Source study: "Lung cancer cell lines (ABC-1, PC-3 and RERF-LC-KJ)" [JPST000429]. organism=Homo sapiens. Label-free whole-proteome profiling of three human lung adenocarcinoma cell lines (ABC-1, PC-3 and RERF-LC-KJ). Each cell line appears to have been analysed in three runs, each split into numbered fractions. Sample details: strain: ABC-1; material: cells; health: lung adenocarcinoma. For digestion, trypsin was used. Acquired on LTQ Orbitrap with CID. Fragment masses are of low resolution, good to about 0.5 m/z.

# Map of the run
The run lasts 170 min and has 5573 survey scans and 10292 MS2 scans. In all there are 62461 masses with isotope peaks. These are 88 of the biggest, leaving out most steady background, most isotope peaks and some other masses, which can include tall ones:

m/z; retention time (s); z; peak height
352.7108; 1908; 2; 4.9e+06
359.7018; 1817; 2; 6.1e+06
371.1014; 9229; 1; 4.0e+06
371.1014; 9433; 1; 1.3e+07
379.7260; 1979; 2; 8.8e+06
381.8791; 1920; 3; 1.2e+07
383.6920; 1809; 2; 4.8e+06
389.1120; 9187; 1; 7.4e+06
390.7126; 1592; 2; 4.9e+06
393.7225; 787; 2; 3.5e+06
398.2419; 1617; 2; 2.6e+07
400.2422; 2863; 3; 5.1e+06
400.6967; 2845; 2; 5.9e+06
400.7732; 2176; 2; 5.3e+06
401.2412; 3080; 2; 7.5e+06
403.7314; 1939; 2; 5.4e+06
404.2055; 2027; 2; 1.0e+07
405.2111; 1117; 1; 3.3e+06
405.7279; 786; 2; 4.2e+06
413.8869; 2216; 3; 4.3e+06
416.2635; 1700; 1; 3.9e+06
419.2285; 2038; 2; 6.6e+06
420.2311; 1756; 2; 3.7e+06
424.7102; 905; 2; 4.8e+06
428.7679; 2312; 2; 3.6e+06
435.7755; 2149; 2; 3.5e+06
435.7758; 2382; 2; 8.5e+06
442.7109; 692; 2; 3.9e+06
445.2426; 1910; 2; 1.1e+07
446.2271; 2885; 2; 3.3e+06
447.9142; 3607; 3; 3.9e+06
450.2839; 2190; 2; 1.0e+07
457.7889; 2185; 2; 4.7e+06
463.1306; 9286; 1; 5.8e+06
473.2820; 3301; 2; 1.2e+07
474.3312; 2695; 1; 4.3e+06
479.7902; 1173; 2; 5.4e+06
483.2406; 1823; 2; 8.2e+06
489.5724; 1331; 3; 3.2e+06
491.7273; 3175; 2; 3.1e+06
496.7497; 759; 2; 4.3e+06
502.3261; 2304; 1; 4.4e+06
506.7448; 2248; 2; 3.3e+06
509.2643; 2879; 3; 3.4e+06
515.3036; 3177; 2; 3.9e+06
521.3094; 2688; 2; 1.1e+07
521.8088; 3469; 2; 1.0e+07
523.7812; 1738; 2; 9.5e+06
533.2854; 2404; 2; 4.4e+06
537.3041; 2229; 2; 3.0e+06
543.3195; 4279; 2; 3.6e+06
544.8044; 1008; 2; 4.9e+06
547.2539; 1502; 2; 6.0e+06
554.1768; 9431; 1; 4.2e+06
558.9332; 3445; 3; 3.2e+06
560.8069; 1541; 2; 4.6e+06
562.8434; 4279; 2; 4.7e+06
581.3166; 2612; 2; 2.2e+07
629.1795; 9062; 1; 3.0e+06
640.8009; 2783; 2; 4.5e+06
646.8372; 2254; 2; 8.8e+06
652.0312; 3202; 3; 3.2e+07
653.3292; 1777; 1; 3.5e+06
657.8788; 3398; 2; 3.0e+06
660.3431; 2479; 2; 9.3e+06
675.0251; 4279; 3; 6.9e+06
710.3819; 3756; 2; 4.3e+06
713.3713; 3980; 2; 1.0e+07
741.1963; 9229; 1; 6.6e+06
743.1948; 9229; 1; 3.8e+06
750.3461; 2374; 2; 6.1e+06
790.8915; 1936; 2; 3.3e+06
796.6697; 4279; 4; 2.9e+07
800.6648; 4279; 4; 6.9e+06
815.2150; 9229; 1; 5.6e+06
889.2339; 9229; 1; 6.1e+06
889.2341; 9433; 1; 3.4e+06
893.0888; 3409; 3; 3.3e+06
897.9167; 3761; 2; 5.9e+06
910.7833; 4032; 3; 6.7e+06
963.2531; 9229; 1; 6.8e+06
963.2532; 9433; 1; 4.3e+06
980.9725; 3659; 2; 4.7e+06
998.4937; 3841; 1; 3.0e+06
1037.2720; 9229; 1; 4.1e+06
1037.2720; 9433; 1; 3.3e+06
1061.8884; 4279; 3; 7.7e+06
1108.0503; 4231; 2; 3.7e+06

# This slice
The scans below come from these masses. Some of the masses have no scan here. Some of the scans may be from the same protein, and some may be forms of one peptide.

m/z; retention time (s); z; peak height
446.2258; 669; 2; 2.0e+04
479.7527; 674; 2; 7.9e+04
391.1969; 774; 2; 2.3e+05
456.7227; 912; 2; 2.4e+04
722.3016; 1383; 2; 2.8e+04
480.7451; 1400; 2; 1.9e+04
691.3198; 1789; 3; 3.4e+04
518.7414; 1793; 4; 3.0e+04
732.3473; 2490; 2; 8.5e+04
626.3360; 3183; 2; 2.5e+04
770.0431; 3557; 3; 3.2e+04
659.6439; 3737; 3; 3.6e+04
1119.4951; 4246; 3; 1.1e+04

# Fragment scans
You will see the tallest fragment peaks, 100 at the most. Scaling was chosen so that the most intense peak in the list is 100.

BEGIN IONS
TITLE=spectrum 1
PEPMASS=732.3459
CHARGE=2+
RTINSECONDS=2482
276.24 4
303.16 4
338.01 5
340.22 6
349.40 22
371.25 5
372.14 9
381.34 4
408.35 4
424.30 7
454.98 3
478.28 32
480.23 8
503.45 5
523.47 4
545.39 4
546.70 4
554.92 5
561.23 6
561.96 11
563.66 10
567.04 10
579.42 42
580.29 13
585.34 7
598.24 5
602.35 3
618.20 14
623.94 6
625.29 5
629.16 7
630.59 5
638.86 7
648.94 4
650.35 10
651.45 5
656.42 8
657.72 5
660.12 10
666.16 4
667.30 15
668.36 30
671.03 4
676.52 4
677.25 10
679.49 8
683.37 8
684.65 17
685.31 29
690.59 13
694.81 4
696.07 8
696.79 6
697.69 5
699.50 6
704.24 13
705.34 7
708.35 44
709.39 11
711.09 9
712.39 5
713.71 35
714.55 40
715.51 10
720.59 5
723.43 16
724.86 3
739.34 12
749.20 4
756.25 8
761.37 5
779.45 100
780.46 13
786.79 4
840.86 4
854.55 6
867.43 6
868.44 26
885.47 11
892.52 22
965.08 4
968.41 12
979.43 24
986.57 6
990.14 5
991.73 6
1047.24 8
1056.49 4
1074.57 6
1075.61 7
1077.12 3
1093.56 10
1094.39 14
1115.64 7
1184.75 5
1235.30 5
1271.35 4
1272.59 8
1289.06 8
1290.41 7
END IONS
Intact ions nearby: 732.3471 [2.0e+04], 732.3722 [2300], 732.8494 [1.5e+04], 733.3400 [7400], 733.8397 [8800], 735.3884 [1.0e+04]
Candidate peptides:
1) AGLENSLAETEC[+71.0371]R: 0.90
Annotated peaks: 349.40 [y2+]; 371.25 [b4+]; 478.28 [y3+]; 561.23 [y4-H2O+]; 579.42 [y4+]; 580.29 [y4+ iso1]; 667.30 [b7-H2O+]; 668.36 [y11++ or b7-NH3+]; 685.31 [b7+]; 708.35 [y5+]; 709.39 [y5+ iso1]; 723.43 [prec-H2O++]; 739.34 [b8-NH3+]; 761.37 [y6-H2O+]; 779.45 [y6+]; 780.46 [y6+ iso1]; 867.43 [b9-H2O+]; 868.44 [b9-NH3+]; 885.47 [b9+]; 892.52 [y7+]; 968.41 [b10-H2O+]; 979.43 [y8+]; 986.57 [b10+]; 1075.61 [y9-H2O+]; 1093.56 [y9+]; 1115.64 [b11+]; 1272.59 [b12-NH3+]

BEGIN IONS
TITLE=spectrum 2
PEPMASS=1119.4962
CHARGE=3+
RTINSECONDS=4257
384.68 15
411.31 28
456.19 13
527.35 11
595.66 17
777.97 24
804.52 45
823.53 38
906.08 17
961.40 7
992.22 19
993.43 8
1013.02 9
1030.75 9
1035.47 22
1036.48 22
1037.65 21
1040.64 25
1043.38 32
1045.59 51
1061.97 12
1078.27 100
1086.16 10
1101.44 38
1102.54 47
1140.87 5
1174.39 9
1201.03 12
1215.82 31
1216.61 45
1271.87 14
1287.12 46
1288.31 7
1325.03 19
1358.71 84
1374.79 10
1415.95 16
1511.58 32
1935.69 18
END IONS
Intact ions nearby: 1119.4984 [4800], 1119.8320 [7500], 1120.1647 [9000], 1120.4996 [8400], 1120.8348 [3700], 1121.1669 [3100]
Candidate peptides:
1) [+42.0106]-AAAEAANC[+71.0371]IMEVSC[+71.0371]GQAESSEKPNAEDMTSK: 0.90
Annotated peaks: 384.68 [b4+]; 906.08 [y24+++]; 961.40 [y26-H2O+++]; 992.22 [y9+]; 1035.47 [y19++]; 1174.39 [b22-NH3++ or b22-H2O++]; 1271.87 [y23++]; 1287.12 [b12+]; 1358.71 [y24++]; 1415.95 [y25++]; 1511.58 [b28++]

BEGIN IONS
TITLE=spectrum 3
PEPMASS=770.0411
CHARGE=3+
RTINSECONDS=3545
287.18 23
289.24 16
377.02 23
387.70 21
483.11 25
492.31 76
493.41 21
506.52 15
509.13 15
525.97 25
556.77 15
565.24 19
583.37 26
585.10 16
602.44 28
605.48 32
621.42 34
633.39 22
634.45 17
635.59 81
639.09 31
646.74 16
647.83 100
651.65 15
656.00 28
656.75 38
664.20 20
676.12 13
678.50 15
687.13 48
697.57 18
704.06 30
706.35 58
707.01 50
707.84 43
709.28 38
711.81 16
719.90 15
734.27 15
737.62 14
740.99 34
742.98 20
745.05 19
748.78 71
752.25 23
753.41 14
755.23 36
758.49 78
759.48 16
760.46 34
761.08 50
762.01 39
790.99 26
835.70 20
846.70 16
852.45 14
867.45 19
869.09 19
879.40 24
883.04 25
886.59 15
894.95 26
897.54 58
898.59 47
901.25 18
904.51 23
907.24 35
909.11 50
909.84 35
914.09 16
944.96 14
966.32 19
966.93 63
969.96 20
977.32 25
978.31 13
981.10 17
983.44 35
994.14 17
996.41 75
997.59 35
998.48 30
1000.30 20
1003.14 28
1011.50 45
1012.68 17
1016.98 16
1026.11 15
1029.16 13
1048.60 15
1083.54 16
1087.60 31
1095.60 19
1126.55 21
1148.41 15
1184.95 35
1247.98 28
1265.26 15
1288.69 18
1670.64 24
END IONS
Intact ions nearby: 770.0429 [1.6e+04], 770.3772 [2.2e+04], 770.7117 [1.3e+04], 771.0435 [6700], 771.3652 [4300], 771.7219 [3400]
Candidate peptides:
1) SAKPVGPEDMGATAVYELDTEK: 0.99
Annotated peaks: 287.18 [b3+]; 492.31 [y4+]; 493.41 [y4+ iso1]; 585.10 [y10++]; 605.48 [y5+]; 621.42 [b13++]; 656.75 [b14++]; 697.57 [b15-H2O++]; 706.35 [b15++]; 734.27 [y6+]; 852.45 [b17++]; 879.40 [y7-H2O+]; 897.54 [y7+]; 909.11 [b18++]; 966.93 [b19++]; 996.41 [y8+]; 997.59 [y8+ iso1]; 1011.50 [y19++]; 1016.98 [b20++]

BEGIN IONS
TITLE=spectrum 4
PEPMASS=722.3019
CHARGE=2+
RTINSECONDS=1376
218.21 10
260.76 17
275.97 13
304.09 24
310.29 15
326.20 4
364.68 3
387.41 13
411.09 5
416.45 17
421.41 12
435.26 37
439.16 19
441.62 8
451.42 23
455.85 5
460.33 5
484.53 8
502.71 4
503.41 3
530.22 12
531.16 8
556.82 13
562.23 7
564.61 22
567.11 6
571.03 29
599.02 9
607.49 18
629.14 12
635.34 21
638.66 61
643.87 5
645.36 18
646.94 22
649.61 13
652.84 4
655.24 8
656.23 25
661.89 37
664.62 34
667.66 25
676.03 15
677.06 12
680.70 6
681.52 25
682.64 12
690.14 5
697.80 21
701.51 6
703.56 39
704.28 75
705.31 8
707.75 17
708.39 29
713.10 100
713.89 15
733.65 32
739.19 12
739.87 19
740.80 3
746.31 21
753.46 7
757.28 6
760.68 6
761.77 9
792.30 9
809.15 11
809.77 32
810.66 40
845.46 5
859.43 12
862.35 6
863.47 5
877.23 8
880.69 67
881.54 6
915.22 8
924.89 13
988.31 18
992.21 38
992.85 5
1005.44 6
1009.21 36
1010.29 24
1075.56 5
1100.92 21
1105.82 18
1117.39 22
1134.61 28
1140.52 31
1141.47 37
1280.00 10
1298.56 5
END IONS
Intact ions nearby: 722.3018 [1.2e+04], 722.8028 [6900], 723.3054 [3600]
Candidate peptides:
1) C[+71.0371]EMEAQNQEYK: 0.90
Annotated peaks: 304.09 [b2+]; 310.29 [y2+]; 421.41 [y3-H2O+]; 435.26 [b3+]; 439.16 [y3+]; 571.03 [y9++]; 635.34 [b5+]; 681.52 [y5+]; 682.64 [y5+ iso1]; 713.10 [prec-H2O++]; 746.31 [b6-NH3+]; 809.77 [y6+]; 859.43 [b7-H2O+]; 880.69 [y7+]; 881.54 [y7+ iso1]; 1005.44 [b8+]; 1134.61 [b9+]; 1140.52 [y9+]

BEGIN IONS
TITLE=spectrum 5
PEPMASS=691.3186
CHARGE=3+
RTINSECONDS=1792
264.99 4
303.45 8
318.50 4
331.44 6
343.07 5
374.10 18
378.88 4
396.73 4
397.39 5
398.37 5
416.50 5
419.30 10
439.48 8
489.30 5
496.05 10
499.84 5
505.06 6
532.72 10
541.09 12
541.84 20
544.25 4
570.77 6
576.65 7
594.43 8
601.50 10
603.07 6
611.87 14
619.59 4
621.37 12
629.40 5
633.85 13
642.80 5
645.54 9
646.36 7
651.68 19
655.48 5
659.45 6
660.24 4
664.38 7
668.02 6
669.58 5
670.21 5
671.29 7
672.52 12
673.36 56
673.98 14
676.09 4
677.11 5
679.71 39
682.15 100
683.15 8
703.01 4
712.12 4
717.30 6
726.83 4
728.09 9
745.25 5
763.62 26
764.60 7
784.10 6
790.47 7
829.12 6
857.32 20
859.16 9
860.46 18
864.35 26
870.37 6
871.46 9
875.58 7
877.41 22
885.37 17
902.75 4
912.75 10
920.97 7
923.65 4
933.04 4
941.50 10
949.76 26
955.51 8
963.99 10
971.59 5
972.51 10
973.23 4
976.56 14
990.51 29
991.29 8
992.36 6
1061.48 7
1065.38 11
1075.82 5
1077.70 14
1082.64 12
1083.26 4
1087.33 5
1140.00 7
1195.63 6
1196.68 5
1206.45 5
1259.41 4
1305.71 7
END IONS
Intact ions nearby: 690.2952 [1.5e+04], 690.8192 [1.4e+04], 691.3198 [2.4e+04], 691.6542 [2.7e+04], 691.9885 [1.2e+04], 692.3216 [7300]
Candidate peptides:
1) C[+71.0371]GQEEHDVLLSNEEDRK: 0.90
Annotated peaks: 489.30 [b4+]; 496.05 [y8++]; 532.72 [b9-H2O++]; 541.84 [b9++]; 728.09 [y12++]; 763.62 [b13++]; 790.47 [y6+]; 857.32 [y14++]; 860.46 [y7-NH3+]; 870.37 [b7+]; 877.41 [y7+]; 885.37 [b15++]; 920.97 [y15++]; 949.76 [y16++]; 972.51 [y8-H2O+]; 990.51 [y8+]; 1082.64 [b9+]; 1195.63 [b10+]; 1196.68 [b10+ iso1]

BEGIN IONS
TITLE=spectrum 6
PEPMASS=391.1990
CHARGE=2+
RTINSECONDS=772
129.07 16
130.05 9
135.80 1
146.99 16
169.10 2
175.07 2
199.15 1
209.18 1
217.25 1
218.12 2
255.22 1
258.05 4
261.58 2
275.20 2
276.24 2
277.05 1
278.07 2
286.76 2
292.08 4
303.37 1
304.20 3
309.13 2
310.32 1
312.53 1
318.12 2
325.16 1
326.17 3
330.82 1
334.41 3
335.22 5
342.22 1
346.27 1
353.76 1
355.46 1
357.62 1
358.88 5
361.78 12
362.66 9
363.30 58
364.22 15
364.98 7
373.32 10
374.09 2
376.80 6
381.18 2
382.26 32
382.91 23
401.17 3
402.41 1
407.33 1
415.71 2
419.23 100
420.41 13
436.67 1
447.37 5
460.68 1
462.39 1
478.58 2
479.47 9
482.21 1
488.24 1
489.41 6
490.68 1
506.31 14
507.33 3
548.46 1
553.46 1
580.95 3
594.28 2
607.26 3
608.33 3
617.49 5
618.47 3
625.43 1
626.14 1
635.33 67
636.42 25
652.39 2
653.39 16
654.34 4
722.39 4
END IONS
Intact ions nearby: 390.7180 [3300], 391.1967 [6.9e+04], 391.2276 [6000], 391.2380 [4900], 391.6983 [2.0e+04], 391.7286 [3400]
Candidate peptides:
1) GAFSGSGAK: 0.99
Annotated peaks: 129.07 [b2+]; 146.99 [y1+]; 276.24 [b3+]; 335.22 [a4+]; 363.30 [b4+]; 364.22 [b4+ iso1]; 382.26 [prec-H2O++]; 401.17 [y5-H2O+]; 419.23 [y5+]; 420.41 [y5+ iso1]; 506.31 [y6+]; 635.33 [b8+]; 636.42 [b8+ iso1]; 653.39 [y7+]; 654.34 [y7+ iso1]

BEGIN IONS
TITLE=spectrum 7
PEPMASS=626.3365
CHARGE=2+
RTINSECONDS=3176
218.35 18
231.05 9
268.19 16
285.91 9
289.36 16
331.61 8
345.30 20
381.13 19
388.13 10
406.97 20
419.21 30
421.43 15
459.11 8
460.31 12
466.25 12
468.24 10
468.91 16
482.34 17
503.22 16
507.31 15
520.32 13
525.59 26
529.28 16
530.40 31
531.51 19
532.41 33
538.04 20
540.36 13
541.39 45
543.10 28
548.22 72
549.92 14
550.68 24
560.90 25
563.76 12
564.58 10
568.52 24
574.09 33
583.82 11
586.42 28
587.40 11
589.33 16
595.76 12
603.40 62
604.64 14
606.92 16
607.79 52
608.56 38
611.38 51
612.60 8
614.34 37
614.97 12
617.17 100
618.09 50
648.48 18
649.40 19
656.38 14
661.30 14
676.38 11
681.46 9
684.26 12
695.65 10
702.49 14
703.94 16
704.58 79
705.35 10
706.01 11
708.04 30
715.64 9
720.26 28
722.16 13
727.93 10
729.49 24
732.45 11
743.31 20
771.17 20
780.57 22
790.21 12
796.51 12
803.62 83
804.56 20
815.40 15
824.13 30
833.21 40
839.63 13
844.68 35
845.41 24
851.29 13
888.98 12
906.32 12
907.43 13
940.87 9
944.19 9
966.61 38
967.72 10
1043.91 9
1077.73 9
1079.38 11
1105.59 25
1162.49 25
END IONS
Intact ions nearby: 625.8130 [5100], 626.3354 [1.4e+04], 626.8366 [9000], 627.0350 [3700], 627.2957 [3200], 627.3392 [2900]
Candidate peptides:
1) ATLYVTAIEDR: 0.99
Annotated peaks: 268.19 [b3-H2O+]; 419.21 [y3+]; 421.43 [a4+]; 530.40 [b5-H2O+]; 532.41 [y4+]; 548.22 [b5+]; 603.40 [y5+]; 617.17 [prec-H2O++]; 649.40 [b6+]; 702.49 [b7-H2O+]; 704.58 [y6+]; 803.62 [y7+]; 804.56 [y7+ iso1]; 966.61 [y8+]; 967.72 [y8+ iso1]; 1077.73 [b10+]

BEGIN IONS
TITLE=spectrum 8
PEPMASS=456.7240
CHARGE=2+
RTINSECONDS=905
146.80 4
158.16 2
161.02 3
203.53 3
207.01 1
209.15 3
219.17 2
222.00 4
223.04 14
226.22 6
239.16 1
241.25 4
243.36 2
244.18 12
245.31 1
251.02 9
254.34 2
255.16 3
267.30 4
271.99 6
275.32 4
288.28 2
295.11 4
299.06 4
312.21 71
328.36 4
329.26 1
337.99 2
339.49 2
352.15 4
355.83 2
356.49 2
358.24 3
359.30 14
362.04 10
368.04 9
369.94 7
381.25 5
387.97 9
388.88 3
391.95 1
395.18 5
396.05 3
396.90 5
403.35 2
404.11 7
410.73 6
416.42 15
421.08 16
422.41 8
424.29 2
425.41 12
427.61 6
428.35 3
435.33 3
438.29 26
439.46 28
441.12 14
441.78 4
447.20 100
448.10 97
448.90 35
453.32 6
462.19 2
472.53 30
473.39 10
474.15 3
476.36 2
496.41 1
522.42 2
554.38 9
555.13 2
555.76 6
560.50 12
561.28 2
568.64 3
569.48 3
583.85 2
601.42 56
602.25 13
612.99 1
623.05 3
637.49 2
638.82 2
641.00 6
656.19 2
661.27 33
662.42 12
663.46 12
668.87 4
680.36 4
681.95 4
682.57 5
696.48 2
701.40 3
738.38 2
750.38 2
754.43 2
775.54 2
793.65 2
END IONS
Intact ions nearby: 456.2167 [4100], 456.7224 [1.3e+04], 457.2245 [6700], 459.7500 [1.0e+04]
Candidate peptides:
1) C[+71.0371]HELSPR: 0.90
Annotated peaks: 158.16 [y1-NH3+]; 312.21 [b2+]; 359.30 [y3+]; 441.12 [b3+]; 554.38 [b4+]; 601.42 [y5+]; 602.25 [y5+ iso1]

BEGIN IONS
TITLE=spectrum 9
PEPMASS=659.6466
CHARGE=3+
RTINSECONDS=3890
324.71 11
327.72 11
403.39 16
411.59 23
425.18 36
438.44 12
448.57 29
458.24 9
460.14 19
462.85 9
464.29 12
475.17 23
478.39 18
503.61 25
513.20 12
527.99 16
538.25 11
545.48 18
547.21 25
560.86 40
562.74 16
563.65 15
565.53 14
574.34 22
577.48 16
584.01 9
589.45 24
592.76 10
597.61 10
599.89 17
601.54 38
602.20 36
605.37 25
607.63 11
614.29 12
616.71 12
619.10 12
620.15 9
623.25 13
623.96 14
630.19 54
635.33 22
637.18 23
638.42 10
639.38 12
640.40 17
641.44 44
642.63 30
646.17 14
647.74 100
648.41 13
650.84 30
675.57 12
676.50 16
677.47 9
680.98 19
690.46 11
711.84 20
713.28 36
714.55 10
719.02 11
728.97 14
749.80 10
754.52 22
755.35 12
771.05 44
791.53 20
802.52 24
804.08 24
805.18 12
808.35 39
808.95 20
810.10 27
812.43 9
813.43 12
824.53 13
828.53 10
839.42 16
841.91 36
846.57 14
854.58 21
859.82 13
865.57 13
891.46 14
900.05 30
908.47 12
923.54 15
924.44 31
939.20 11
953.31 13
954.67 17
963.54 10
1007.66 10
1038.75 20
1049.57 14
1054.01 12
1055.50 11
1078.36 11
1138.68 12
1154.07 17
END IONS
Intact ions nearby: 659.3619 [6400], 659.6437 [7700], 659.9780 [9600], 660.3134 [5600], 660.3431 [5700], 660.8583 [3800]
Candidate peptides:
1) IDGATQSSPAEPKSEDADR isolated at M+3: 0.30
Annotated peaks: 458.24 [b5+ or y4-H2O+]; 605.37 [y5+]

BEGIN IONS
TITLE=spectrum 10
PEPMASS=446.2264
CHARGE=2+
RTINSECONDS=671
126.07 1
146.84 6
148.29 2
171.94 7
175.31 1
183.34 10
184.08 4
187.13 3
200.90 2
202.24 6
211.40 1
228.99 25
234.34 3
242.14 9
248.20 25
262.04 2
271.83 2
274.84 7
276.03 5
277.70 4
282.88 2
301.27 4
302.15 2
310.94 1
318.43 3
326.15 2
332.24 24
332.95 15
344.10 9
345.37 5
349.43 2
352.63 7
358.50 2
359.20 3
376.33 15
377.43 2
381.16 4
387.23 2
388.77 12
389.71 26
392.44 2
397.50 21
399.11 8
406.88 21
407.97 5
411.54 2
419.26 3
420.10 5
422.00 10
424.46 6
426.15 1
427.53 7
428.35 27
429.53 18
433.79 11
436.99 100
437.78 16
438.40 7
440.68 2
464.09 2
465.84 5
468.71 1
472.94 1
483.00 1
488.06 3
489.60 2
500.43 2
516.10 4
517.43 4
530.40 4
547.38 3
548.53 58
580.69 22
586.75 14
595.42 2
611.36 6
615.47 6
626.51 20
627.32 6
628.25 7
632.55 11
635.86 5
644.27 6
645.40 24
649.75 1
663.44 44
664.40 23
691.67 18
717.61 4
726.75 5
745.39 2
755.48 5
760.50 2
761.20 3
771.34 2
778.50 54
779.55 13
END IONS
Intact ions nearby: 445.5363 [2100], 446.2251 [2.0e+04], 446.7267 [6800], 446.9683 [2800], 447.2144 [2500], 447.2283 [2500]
Candidate peptides:
1) IDDGDKTK: 0.99
Annotated peaks: 248.20 [y2+]; 332.24 [y6++]; 344.10 [b3+]; 376.33 [y3+]; 377.43 [y3+ iso1]; 389.71 [y7++]; 436.99 [prec-H2O++]; 530.40 [y5-H2O+]; 548.53 [y5+]; 644.27 [b6+]; 645.40 [y6-H2O+]; 663.44 [y6+]; 664.40 [y6+ iso1]; 760.50 [y7-H2O+]; 778.50 [y7+]; 779.55 [y7+ iso1]

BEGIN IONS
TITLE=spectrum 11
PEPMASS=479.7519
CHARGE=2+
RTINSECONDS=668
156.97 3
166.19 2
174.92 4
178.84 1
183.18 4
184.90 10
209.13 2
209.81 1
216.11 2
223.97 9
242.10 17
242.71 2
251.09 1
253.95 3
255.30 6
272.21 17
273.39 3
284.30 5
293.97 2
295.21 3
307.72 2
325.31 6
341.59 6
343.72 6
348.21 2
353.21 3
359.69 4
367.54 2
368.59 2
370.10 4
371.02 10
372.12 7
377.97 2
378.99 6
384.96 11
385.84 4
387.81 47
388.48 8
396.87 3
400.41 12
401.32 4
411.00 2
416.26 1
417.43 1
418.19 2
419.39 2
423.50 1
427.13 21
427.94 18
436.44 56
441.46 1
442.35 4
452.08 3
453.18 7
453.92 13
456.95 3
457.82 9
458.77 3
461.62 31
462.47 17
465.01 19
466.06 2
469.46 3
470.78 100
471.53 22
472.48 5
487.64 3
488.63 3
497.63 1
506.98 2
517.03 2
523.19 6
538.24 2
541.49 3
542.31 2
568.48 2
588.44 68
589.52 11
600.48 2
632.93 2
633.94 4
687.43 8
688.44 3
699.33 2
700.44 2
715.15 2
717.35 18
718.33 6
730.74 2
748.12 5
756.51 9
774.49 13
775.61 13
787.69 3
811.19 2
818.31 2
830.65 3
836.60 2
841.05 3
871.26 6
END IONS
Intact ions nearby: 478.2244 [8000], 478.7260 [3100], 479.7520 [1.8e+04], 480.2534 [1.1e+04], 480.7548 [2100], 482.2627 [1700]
Candidate peptides:
1) SPGETSKPR: 0.90
Annotated peaks: 184.90 [b2+]; 223.97 [b3-H2O+]; 242.10 [b3+]; 272.21 [y2+]; 353.21 [b4-H2O+]; 371.02 [b4+]; 387.81 [y7++]; 400.41 [y3+]; 401.32 [y3+ iso1]; 436.44 [y8++]; 470.78 [prec-H2O++]; 588.44 [y5+]; 589.52 [y5+ iso1]; 687.43 [b7+]; 688.44 [b7+ iso1]; 700.44 [y6-NH3+]; 717.35 [y6+]; 718.33 [y6+ iso1]; 756.51 [y7-H2O+ or a8+]; 774.49 [y7+]

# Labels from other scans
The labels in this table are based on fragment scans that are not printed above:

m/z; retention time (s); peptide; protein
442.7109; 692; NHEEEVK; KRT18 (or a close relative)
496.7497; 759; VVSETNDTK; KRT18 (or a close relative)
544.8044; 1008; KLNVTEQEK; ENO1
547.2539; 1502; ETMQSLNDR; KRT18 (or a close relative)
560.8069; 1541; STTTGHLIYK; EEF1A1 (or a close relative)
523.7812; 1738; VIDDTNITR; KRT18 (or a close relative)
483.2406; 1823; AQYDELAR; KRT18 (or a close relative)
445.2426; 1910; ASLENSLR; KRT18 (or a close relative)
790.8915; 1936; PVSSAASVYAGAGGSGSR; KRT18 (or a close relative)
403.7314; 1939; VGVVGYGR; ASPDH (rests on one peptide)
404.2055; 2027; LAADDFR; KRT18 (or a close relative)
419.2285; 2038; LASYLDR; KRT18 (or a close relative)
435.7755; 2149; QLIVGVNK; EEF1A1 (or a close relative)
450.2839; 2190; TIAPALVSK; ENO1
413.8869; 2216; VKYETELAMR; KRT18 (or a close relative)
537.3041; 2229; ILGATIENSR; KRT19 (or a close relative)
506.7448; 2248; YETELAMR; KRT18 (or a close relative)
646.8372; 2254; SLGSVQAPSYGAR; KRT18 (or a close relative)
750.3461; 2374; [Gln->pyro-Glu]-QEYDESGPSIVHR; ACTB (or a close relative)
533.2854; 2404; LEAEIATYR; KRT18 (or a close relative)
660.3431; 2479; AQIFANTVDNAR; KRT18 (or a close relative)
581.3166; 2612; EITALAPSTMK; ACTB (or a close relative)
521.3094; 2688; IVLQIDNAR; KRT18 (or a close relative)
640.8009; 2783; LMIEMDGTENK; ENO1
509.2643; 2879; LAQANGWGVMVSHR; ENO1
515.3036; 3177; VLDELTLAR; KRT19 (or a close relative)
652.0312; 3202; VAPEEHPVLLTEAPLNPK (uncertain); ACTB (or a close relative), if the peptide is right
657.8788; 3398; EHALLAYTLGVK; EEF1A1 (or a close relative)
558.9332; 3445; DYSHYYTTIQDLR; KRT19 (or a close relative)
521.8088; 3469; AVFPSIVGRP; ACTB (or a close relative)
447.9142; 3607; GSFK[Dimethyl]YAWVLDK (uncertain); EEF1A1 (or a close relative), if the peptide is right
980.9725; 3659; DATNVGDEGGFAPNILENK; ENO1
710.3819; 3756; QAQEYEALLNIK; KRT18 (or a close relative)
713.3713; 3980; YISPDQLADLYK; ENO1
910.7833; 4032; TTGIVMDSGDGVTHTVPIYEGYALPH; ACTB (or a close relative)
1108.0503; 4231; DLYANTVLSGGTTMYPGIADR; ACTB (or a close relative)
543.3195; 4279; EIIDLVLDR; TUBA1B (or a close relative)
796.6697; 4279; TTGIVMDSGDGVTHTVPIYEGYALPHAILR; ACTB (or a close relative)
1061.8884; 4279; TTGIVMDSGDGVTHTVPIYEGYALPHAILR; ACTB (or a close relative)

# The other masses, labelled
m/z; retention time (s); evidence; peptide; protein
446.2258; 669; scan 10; IDDGDKTK; BZW2
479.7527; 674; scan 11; SPGETSKPR; -
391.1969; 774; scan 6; GAFSGSGAK; CNDP2
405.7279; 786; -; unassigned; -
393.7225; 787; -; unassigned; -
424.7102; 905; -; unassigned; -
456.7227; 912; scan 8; C[+71.0371]HELSPR; TES
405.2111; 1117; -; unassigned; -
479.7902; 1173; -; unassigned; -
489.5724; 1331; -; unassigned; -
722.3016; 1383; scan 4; C[+71.0371]EMEAQNQEYK; KRT15 (or a close relative), a contaminant
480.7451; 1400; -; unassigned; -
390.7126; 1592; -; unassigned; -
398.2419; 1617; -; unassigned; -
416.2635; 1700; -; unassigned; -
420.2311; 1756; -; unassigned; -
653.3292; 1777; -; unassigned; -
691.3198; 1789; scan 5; C[+71.0371]GQEEHDVLLSNEEDRK; TES
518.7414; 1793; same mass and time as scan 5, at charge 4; C[+71.0371]GQEEHDVLLSNEEDRK; TES
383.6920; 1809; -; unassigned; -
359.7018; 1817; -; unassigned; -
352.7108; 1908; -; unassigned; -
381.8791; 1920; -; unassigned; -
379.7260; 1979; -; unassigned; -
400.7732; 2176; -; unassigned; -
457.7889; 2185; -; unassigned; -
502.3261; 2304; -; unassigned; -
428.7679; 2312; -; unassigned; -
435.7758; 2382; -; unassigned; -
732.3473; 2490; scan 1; AGLENSLAETEC[+71.0371]R; KRT15 (or a close relative), a contaminant
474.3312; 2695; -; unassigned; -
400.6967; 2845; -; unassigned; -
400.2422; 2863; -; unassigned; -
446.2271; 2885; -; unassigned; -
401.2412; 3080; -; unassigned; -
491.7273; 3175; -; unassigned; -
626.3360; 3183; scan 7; ATLYVTAIEDR; PRMT1 (or a close relative)
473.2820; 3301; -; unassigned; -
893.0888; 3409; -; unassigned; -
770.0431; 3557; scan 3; SAKPVGPEDMGATAVYELDTEK; RNF113A
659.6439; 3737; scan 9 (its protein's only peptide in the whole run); IDGATQSSPAEPKSEDADR isolated at M+3 (only a guess); LRRFIP1, if the peptide is right (rests on one peptide)
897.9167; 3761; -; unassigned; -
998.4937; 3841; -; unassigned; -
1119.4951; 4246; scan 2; [+42.0106]-AAAEAANC[+71.0371]IMEVSC[+71.0371]GQAESSEKPNAEDMTSK; PRMT1 (or a close relative)
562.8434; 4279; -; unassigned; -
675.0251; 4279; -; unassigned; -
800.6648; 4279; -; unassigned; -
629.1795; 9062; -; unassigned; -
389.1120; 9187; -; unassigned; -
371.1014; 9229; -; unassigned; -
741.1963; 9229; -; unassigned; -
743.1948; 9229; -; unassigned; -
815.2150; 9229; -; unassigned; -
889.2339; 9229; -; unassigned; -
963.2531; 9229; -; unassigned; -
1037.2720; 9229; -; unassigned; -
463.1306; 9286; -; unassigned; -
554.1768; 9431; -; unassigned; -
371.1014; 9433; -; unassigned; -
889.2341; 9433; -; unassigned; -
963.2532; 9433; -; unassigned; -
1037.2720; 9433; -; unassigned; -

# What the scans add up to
- Scans 1 and 4: 2 peptides of Keratin, type I cytoskeletal 15 (KRT15, P19012), a common contaminant. These scans cover residues 344-356 and 380-390 of its 456 residues.
- Scans 2 and 7: 2 peptides of Isoform 3 of Protein arginine N-methyltransferase 1 (PRMT1, Q99873-3). These scans cover residues 2-32 and 178-188 of its 353 residues. Each could also come from a close relative.
- Scans 5 and 8: 2 peptides of Testin (TES, Q9UGI8). These scans cover residues 46-62 and 164-170 of its 421 residues.